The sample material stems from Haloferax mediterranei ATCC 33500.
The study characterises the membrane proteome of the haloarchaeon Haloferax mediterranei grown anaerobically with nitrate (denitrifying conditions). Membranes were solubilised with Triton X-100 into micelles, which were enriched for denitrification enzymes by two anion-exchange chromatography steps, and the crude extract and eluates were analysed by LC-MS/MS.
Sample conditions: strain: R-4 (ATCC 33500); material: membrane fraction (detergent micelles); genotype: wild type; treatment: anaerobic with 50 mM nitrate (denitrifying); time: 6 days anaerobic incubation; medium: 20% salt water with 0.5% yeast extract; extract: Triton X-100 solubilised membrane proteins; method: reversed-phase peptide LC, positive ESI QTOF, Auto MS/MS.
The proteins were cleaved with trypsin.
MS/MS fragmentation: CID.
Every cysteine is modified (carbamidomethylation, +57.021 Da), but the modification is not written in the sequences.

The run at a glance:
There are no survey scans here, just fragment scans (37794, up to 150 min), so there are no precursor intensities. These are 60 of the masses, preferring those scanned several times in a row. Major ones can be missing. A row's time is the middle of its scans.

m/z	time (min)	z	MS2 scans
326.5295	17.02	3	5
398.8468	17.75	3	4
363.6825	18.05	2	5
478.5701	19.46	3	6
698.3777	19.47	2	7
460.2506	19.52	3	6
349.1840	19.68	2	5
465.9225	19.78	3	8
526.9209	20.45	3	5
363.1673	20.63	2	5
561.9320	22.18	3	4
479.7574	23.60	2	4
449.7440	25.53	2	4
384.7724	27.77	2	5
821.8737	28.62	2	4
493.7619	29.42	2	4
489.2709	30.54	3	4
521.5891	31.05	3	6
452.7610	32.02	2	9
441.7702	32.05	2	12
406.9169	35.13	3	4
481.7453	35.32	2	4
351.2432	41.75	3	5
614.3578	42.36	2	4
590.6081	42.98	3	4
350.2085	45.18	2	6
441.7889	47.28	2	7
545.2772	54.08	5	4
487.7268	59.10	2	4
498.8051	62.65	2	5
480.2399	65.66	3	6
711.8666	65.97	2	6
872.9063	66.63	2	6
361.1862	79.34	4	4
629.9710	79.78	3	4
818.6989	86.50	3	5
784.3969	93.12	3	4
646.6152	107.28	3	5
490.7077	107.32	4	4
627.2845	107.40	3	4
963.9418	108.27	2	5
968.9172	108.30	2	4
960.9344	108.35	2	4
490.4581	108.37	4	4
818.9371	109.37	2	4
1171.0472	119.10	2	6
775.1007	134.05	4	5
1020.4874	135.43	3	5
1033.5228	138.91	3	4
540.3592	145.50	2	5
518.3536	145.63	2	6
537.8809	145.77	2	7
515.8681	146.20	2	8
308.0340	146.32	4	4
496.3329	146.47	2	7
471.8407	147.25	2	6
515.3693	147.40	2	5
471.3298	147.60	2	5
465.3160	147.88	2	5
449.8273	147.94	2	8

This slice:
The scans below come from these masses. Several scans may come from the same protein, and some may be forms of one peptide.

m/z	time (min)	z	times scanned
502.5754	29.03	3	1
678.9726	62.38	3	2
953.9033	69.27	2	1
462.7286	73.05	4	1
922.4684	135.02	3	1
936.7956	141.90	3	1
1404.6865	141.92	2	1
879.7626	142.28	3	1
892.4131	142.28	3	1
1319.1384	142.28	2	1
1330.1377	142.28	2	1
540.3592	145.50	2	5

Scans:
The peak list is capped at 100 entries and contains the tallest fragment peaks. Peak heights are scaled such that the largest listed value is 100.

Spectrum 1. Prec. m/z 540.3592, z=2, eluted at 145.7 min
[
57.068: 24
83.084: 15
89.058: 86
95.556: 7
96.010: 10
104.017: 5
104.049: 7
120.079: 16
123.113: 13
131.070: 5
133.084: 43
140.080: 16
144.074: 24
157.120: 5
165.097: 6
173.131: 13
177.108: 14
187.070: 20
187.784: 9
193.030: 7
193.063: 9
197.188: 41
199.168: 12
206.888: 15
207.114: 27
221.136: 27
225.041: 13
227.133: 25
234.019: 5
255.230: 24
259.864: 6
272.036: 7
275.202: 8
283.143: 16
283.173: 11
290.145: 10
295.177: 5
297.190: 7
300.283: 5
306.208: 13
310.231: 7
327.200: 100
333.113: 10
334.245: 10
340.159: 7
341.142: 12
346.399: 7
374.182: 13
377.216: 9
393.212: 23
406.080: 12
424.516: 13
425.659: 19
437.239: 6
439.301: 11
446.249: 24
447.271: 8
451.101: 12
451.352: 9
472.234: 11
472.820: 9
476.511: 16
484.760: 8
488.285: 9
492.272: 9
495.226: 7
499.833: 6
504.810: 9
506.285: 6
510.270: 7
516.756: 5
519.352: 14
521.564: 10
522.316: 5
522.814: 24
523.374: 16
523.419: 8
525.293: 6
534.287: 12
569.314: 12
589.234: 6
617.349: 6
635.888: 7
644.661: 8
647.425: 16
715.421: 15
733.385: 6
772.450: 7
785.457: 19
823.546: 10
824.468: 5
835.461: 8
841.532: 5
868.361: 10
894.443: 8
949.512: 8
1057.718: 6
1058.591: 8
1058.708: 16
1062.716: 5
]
Sequences that fit: unidentified

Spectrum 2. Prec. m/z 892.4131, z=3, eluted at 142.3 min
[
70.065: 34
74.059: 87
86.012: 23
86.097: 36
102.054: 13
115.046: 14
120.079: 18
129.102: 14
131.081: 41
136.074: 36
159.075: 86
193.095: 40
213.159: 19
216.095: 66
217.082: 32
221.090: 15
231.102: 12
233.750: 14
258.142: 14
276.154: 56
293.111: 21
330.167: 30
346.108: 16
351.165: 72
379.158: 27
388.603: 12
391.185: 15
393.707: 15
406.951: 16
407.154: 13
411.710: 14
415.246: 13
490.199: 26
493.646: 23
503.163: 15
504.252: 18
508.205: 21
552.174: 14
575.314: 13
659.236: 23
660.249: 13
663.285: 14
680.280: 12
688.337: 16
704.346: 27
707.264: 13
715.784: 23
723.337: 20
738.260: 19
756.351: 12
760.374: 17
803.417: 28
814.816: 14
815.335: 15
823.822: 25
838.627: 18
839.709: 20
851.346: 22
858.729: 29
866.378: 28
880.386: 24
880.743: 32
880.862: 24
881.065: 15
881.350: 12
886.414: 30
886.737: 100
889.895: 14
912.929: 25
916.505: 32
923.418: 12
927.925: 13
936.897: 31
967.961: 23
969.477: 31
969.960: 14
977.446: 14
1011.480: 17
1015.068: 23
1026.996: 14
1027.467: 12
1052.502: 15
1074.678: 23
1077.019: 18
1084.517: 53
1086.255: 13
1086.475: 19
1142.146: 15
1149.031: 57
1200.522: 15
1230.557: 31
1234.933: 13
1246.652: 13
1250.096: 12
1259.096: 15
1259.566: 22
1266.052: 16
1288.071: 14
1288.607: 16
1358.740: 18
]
Sequences that fit:
1. TGGYEDDLDVVDISELIVEALDEK + a calcium ion in place of two protons (+37.947 Da) (site open) - 0.90
Assigned peaks: {"74.059": "y1++", "86.097": "Imm-L/I", "102.054": "Imm-E", "129.102": "y1-H2O+", "131.081": "a2+", "136.074": "Imm-Y", "159.075": "b2+", "193.095": "GY-CO internal", "213.159": "IV internal", "216.095": "b3+", "217.082": "SE internal", "221.090": "GY internal", "258.142": "y2-H2O+", "276.154": "y2+", "293.111": "YE internal", "330.167": "ISE internal", "351.165": "a4+", "379.158": "b4+", "391.185": "y3+", "407.154": "GGYE internal", "490.199": "b5-H2O+", "508.205": "b5+", "575.314": "y5+", "704.346": "y6+", "738.260": "b7+", "756.351": "y13++", "803.417": "y7+", "851.346": "b8+", "858.729": "y23+++", "886.414": "parent-H2O+++", "886.737": "parent-NH3+++", "912.929": "y16++", "916.505": "y8+", "969.477": "y17++", "1026.996": "y18++", "1084.517": "y19++", "1149.031": "y20++", "1230.557": "y21++", "1259.096": "y22++", "1358.740": "y12+"}

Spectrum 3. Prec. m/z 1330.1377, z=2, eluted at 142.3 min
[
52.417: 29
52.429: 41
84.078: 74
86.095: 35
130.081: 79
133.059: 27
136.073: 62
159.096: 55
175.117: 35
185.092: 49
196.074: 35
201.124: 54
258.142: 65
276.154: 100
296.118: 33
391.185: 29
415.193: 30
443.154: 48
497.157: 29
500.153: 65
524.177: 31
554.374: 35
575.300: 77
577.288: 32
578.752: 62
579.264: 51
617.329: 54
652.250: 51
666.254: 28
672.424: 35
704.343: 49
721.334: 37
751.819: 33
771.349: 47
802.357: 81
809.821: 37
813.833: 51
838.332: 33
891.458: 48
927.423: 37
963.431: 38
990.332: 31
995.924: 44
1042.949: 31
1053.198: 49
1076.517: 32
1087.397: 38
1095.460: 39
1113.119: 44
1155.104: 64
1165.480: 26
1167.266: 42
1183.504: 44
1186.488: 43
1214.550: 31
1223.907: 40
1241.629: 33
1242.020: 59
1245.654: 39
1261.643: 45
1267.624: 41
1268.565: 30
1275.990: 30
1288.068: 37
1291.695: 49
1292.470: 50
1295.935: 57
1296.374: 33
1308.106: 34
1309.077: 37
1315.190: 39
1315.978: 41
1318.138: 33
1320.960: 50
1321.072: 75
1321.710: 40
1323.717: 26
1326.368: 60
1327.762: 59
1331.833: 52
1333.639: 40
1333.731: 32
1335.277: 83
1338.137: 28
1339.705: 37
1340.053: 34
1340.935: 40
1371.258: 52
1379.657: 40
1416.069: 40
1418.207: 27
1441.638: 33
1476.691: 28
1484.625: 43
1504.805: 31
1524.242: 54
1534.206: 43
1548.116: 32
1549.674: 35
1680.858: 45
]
Sequences that fit:
1. TGGYEDDLDVVDISELIVEALDEK and a sodium ion in place of a proton (+21.982 Da), position not fixed by the fragments - 0.40
Assigned peaks: {"86.095": "Imm-L/I", "136.073": "Imm-Y", "258.142": "y2-H2O+", "276.154": "y2+", "391.185": "y3+", "575.300": "y5+", "704.343": "y6+", "1186.488": "b11+", "1245.654": "y11+"}

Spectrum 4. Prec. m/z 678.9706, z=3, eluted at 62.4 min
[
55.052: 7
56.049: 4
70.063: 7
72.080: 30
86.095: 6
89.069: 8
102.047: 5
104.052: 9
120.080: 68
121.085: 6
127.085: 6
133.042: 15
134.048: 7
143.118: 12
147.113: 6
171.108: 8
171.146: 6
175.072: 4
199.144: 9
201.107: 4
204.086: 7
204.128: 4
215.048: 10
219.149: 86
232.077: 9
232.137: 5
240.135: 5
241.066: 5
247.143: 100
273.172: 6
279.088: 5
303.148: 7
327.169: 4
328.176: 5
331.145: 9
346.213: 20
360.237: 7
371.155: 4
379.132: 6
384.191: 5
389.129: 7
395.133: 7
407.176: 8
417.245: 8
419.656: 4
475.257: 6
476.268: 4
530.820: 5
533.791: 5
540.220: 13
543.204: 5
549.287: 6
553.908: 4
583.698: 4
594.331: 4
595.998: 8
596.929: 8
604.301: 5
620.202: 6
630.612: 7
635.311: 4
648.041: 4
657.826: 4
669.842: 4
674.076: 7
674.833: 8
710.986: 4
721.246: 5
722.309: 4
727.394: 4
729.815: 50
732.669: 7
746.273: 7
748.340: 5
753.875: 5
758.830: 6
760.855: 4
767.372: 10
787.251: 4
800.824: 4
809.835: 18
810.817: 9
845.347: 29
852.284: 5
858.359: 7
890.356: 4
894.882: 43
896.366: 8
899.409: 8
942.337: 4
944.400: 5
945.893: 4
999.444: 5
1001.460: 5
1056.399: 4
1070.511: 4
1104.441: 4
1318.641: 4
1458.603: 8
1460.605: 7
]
Sequences that fit:
1. FVVACPMCATMYEDGRK - 0.99
Assigned peaks: {"70.063": "Imm-P", "72.080": "Imm-V", "104.052": "Imm-M", "120.080": "Imm-F", "133.042": "Imm-C(cam)", "147.113": "y1+", "199.144": "VV internal", "219.149": "a2+", "232.077": "AC internal", "247.143": "b2+", "331.145": "VAC internal", "346.213": "b3+", "360.237": "y3+", "384.191": "y6++", "389.129": "CPM internal", "417.245": "b4+", "475.257": "y4+", "604.301": "y5+", "729.815": "y12++", "767.372": "y6+", "800.824": "y13-H2O++", "809.835": "y13++", "845.347": "y14++", "894.882": "y15++", "944.400": "y16++", "999.444": "y8+", "1070.511": "y9+", "1458.603": "y12+"}

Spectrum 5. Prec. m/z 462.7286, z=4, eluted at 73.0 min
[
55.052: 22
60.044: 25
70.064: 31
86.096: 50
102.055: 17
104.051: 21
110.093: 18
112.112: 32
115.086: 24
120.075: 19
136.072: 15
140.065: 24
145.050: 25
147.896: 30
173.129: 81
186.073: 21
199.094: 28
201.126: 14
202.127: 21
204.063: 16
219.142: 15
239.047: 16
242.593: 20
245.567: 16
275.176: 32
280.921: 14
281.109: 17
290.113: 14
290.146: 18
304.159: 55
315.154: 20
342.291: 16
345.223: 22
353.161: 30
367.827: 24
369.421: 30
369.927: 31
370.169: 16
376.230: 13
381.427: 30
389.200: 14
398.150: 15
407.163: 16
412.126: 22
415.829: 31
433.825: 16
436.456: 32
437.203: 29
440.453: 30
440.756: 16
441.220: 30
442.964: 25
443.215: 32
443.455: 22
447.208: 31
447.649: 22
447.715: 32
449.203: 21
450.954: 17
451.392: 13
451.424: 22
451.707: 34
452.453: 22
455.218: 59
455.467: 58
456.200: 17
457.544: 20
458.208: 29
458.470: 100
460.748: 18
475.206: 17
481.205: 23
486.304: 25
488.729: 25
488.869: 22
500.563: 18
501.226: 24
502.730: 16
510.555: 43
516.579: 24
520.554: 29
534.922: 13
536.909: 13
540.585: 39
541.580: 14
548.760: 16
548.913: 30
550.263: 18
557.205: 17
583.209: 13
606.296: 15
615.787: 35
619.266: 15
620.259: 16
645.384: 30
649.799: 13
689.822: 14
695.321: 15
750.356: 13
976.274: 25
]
Sequences that fit: not identified

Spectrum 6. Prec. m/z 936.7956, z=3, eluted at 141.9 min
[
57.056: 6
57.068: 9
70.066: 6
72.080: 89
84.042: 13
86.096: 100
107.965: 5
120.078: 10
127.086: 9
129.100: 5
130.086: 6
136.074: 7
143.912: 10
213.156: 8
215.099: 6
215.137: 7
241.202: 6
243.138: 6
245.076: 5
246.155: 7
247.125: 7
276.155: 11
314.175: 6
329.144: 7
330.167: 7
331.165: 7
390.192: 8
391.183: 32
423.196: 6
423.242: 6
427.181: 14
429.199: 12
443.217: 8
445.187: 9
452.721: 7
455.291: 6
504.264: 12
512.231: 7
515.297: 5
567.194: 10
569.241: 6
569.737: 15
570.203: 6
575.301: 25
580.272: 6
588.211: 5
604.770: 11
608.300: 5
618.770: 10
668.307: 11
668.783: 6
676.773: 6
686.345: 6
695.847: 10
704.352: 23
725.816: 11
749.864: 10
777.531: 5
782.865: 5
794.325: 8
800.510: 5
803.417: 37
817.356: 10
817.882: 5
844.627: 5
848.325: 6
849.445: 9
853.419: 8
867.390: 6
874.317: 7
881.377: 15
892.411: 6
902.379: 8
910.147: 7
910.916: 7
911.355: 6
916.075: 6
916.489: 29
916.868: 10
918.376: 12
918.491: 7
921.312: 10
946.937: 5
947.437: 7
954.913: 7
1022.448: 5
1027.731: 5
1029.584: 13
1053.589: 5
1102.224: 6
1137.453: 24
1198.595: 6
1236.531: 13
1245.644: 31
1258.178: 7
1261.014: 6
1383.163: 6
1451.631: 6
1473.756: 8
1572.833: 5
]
Relative to scan 2, the neutral mass is about 133.15 Da heavier. Recurring here: that scan's y2+, y3+, y5+, y6+, y7+ and y8+.
Sequences that fit:
1. K[+43.0058]TGGYEDDLDVVDISELIVEALDEK - 0.60
2. [+43.0058]-KTGGYEDDLDVVDISELIVEALDEK - 0.10
Assigned peaks under the best match: {"72.080": "Imm-V", "86.096": "Imm-L/I", "130.086": "y1-NH3+", "136.074": "Imm-Y", "245.076": "ED internal", "276.155": "y2+", "330.167": "ISE internal", "391.183": "y3+", "429.199": "DVVD internal", "504.264": "y4+", "515.297": "y9++", "569.241": "b10++", "575.301": "y5+", "618.770": "b11++", "668.307": "b12++", "686.345": "y6-H2O+", "704.352": "y6+", "725.816": "b13++", "794.325": "b7+", "803.417": "y7+", "817.356": "b15-NH3++", "881.377": "b16-H2O++", "916.489": "y8+", "946.937": "b17++", "947.437": "b17++ M+1", "1022.448": "b9+", "1029.584": "y9+", "1137.453": "b10+", "1236.531": "b11+", "1245.644": "y11+", "1473.756": "y13+", "1572.833": "y14+"}

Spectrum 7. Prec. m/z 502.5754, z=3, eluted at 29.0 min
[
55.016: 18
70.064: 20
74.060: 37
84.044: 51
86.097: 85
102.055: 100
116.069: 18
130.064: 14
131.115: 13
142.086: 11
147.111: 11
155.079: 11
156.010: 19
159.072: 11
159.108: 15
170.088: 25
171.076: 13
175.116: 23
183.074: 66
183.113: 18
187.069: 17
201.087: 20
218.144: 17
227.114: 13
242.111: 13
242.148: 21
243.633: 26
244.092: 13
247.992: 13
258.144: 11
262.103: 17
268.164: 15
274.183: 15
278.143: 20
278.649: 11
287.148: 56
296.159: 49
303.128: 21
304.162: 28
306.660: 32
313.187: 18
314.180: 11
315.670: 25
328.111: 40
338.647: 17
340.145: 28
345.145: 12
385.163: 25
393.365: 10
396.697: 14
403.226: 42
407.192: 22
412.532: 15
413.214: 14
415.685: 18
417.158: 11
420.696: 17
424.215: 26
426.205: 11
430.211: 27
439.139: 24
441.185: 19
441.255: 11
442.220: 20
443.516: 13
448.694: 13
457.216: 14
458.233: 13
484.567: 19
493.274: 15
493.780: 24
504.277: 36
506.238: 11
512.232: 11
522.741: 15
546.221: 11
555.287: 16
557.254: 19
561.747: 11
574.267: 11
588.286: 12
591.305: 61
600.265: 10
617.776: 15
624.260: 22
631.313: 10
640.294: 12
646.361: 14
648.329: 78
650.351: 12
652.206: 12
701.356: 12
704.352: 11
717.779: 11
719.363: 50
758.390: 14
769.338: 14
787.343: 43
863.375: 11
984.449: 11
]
Sequences that fit:
1. EALQDTEAGSTVER - 0.99
Assigned peaks: {"74.060": "Imm-T", "84.044": "Imm-E-H2O", "86.097": "Imm-L/I", "102.055": "a1+", "175.116": "y1+", "183.074": "b2-H2O+", "201.087": "b2+", "242.148": "LQ internal", "243.633": "y4-H2O++", "244.092": "QD internal", "287.148": "y5-H2O++", "296.159": "y5++", "304.162": "y2+", "313.187": "ALQ internal", "403.226": "y3+", "417.158": "DTEA internal", "424.215": "b4-H2O+", "504.277": "y4+", "557.254": "b5+", "591.305": "y5+", "631.313": "y6-NH3+", "640.294": "b6-H2O+", "648.329": "y6+", "701.356": "y7-H2O+", "719.363": "y7+", "769.338": "b7-H2O+", "787.343": "b7+"}

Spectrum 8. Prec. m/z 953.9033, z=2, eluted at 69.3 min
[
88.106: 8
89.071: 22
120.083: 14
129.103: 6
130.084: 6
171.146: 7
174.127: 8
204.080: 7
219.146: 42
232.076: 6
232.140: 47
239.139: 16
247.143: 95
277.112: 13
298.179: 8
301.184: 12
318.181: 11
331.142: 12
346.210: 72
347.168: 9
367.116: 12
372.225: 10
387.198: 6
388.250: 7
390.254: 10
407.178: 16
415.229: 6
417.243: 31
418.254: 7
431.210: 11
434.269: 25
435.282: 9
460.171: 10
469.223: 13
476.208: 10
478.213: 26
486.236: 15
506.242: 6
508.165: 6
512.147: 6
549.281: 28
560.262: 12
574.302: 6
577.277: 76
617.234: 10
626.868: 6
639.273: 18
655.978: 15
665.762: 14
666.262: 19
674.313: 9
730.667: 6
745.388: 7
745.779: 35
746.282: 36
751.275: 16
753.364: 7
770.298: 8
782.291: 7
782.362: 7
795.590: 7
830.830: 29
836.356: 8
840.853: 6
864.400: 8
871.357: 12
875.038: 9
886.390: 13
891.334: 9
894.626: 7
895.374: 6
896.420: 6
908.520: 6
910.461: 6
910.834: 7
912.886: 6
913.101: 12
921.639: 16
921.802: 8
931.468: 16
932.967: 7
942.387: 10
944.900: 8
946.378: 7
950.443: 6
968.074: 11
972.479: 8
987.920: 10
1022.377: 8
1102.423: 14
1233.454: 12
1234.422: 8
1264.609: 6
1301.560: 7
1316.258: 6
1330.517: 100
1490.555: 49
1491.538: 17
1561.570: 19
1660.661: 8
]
Relative to scan 4, this peptide measures about 128.10 Da lighter. Shared peaks include scan 4's b2+, b3+ and b4+. Moved by the same mass: scan 4's y3+ to 232.140 (y2+ here), y4+ to 347.168 (y3+ here), y5+ to 476.208 (y4+ here), y6+ to 639.273 (y5+ here), y8+ to 871.357 (y7+ here).
Sequences that fit:
1. FVVACPMCATMYEDGR - 0.99
Assigned peaks: {"120.083": "Imm-F", "204.080": "AC-CO internal", "219.146": "a2+", "232.076": "AC internal", "232.140": "y2+", "247.143": "b2+", "331.142": "VAC internal", "346.210": "b3+", "347.168": "y3+", "417.243": "b4+", "476.208": "y4+", "549.281": "a5+", "577.277": "b5+", "617.234": "y10++", "639.273": "y5+", "665.762": "y11++", "666.262": "y11++ M+1", "745.779": "y12++", "746.282": "y12++ M+1", "830.830": "y14++", "871.357": "y7+", "942.387": "y8+", "944.900": "parent-H2O++", "1102.423": "y9+", "1233.454": "y10+", "1330.517": "y11+", "1490.555": "y12+", "1561.570": "y13+", "1660.661": "y14+"}

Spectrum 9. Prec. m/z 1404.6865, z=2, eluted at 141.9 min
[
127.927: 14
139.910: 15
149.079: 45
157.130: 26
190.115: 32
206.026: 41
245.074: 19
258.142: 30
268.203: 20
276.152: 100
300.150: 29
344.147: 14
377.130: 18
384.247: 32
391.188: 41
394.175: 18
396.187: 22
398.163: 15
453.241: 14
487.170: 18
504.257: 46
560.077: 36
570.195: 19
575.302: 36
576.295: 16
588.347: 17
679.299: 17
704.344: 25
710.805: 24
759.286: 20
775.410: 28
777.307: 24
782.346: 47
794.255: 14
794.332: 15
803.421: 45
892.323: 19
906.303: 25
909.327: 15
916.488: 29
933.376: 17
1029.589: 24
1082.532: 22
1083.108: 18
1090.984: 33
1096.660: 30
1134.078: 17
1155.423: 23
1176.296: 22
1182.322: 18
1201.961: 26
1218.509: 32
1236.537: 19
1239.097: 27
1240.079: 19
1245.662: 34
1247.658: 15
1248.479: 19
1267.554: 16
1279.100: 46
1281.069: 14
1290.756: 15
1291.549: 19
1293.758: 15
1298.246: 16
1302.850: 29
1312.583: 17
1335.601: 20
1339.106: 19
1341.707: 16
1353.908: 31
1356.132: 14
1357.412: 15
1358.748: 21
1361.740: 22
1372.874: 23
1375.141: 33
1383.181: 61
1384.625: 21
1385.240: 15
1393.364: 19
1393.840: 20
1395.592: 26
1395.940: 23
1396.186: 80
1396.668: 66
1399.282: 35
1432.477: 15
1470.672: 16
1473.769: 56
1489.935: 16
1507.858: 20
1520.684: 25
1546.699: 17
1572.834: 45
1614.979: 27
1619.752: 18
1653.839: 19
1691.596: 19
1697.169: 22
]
Compared with scan 2, this peptide measures about 133.14 Da heavier. Recurring here: scan 2's y2+, y3+, y5+, y6+, y7+, y8+ and y12+.
Sequences that fit:
1. K[+43.0058]TGGYEDDLDVVDISELIVEALDEK - 0.90
Assigned peaks: {"258.142": "y2-H2O+", "276.152": "y2+", "344.147": "DDL internal", "391.188": "y3+", "504.257": "y4+", "575.302": "y5+", "679.299": "b6+", "704.344": "y6+", "777.307": "b7-NH3+", "794.332": "b7+", "803.421": "y7+", "892.323": "b8-NH3+", "916.488": "y8+", "1029.589": "y9+", "1218.509": "b11-H2O+", "1236.537": "b11+", "1240.079": "y22++", "1245.662": "y11+", "1335.601": "b12+", "1341.707": "y12-NH3+", "1358.748": "y12+", "1396.186": "parent-NH3++", "1473.769": "y13+", "1546.699": "b14-NH3+", "1572.834": "y14+"}

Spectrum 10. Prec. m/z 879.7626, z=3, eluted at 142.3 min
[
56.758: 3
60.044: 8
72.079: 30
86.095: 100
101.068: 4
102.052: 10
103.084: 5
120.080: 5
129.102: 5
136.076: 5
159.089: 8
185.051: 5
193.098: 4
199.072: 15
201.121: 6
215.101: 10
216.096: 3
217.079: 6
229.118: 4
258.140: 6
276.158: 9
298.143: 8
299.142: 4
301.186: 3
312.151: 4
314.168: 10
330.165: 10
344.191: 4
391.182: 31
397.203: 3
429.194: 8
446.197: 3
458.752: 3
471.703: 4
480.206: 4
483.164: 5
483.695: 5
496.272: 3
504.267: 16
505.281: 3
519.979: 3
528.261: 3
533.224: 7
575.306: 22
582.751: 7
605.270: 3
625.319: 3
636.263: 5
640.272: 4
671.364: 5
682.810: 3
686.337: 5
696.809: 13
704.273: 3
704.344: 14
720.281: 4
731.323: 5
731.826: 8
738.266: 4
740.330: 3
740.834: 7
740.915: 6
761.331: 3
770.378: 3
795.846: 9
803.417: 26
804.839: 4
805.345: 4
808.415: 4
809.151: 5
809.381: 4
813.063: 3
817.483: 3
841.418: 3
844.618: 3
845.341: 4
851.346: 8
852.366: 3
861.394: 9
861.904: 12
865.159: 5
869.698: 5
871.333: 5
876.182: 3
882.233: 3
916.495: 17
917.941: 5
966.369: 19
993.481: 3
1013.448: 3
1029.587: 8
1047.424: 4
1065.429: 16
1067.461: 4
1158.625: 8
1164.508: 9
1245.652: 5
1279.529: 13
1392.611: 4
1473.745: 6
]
Relative to scan 2, this peptide measures about 37.95 Da lighter. Recurring here: that scan's b7+, b8+, y2+, y3+, y5+, y6+, y7+ and y8+.
Sequences that fit:
1. TGGYEDDLDVVDISELIVEALDEK - 0.99
Assigned peaks: {"60.044": "Imm-S", "72.079": "Imm-V", "86.095": "Imm-L/I", "129.102": "y1-H2O+", "136.076": "Imm-Y", "201.121": "IS internal", "215.101": "DV internal", "216.096": "b3+", "229.118": "DL internal", "258.140": "y2-H2O+", "276.158": "y2+", "330.165": "ISE internal", "391.182": "y3+", "429.194": "DVVD internal", "458.752": "y8++", "504.267": "y4+", "575.306": "y5+", "671.364": "y12-NH3++", "686.337": "y6-H2O+", "704.344": "y6+", "738.266": "b7+", "803.417": "y7+", "851.346": "b8+", "916.495": "y8+", "966.369": "b9+", "1029.587": "y9+", "1047.424": "b10-H2O+", "1065.429": "b10+", "1158.625": "y10+", "1164.508": "b11+", "1245.652": "y11+", "1279.529": "b12+", "1392.611": "b13+", "1473.745": "y13+"}

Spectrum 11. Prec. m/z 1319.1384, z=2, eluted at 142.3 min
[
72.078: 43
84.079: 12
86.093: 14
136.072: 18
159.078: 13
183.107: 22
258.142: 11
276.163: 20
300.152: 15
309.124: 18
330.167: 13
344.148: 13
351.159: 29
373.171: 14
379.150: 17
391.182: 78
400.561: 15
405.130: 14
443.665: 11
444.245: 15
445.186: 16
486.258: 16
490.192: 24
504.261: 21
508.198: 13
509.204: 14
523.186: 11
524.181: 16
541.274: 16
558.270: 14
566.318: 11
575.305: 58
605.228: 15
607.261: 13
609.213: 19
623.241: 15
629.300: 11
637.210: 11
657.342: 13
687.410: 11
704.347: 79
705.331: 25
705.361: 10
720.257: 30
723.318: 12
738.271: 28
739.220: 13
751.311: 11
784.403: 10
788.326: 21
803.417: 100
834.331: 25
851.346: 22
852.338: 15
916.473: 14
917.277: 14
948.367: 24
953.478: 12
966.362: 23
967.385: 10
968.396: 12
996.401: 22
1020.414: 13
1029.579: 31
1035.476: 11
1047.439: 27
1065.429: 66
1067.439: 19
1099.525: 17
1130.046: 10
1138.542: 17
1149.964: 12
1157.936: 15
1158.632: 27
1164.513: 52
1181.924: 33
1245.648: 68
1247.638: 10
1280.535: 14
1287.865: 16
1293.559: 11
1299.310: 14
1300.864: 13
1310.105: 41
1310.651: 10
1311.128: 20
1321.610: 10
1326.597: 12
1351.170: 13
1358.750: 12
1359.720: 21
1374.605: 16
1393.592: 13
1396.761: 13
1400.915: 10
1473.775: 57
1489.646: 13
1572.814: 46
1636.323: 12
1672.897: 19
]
Same neutral mass as scan 10, at another charge and at about the same time. Recurring here: that scan's y4+, y5+, y6+, y7+, y9+, y10+, y11+ and y13+.
Sequences that fit:
1. TGGYEDDLDVVDISELIVEALDEK - 0.99
Assigned peaks: {"72.078": "Imm-V", "159.078": "b2+", "258.142": "y2-H2O+", "330.167": "ISE internal", "344.148": "DDL internal", "373.171": "y3-H2O+", "391.182": "y3+", "486.258": "y4-H2O+", "490.192": "b5-H2O+", "504.261": "y4+", "508.198": "b5+", "558.270": "y5-NH3+", "575.305": "y5+", "605.228": "b6-H2O+", "623.241": "b6+", "704.347": "y6+", "720.257": "b7-H2O+", "738.271": "b7+", "803.417": "y7+", "851.346": "b8+", "948.367": "b9-H2O+", "966.362": "b9+", "1029.579": "y9+", "1047.439": "b10-H2O+", "1065.429": "b10+", "1130.046": "y20++", "1158.632": "y10+", "1164.513": "b11+", "1245.648": "y11+", "1358.750": "y12+", "1374.605": "b13-H2O+", "1473.775": "y13+", "1572.814": "y14+"}

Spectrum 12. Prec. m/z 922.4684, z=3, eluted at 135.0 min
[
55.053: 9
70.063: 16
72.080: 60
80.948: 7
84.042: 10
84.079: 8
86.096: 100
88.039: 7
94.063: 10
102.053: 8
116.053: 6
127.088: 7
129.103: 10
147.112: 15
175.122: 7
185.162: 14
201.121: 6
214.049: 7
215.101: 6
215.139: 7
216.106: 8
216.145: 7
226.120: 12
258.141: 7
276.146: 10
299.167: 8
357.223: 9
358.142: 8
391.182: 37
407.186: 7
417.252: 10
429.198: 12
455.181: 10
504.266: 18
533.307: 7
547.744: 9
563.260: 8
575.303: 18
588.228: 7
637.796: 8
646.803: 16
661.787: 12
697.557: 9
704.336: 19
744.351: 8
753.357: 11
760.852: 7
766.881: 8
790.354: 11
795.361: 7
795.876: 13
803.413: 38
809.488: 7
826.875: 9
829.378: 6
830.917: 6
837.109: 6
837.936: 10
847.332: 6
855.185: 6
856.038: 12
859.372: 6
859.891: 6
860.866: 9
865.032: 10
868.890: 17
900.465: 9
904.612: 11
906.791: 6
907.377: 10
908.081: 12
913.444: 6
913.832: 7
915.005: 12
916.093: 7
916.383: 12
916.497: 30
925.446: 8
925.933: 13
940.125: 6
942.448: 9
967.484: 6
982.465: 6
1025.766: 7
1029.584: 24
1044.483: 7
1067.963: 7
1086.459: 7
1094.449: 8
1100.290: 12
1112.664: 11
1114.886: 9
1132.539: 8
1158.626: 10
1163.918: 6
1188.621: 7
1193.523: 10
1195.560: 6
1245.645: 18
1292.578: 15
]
Against scan 9, the neutral mass is about 42.98 Da lighter. The peaks in common include that scan's y3+, y4+, y5+, y6+, y7+, y8+, y9+ and y11+.
Sequences that fit:
1. KTGGYEDDLDVVDISELIVEALDEK - 0.99
Assigned peaks: {"72.080": "Imm-V", "86.096": "Imm-L/I", "88.039": "Imm-D", "129.103": "y1-H2O+", "147.112": "y1+", "201.121": "IS internal", "215.101": "DV internal", "258.141": "y2-H2O+", "391.182": "y3+", "429.198": "DVVD internal", "504.266": "y4+", "547.744": "b10++", "575.303": "y5+", "637.796": "b12-H2O++", "646.803": "b12++", "704.336": "y6+", "760.852": "b14++", "795.361": "b15-H2O++", "795.876": "b15-NH3++", "803.413": "y7+", "859.891": "b16-H2O++", "868.890": "b16++", "916.497": "y8+", "925.446": "b17++", "1029.584": "y9+", "1094.449": "b10+", "1158.626": "y10+", "1193.523": "b11+", "1245.645": "y11+", "1292.578": "b12+"}

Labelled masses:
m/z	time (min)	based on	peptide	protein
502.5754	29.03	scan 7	EALQDTEAGSTVER	hdrD
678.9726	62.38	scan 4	FVVACPMCATMYEDGRK	hdrD
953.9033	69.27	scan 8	FVVACPMCATMYEDGR	hdrD
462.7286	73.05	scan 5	unknown	-
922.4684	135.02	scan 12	KTGGYEDDLDVVDISELIVEALDEK	hdrD
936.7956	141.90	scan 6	K[+43.0058]TGGYEDDLDVVDISELIVEALDEK (uncertain)	hdrD, if the peptide is right
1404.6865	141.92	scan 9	K[+43.0058]TGGYEDDLDVVDISELIVEALDEK	hdrD
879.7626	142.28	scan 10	TGGYEDDLDVVDISELIVEALDEK	hdrD
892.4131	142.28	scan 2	TGGYEDDLDVVDISELIVEALDEK plus a calcium ion in place of two protons (+37.947 Da), site not determined	hdrD
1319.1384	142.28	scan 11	TGGYEDDLDVVDISELIVEALDEK	hdrD
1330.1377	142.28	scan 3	TGGYEDDLDVVDISELIVEALDEK + a sodium ion in place of a proton (+21.982 Da) (site open) (only a guess)	hdrD, if the peptide is right
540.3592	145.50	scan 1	unknown	-

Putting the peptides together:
- Scans 2, 4, 7, 8, 9, 10, 11 and 12: 5 peptides of 4Fe-4S dicluster domain-containing protein (hdrD, I3R150). These scans cover residues 636-690 of its 704 residues. Scans 3 and 6 may belong here too.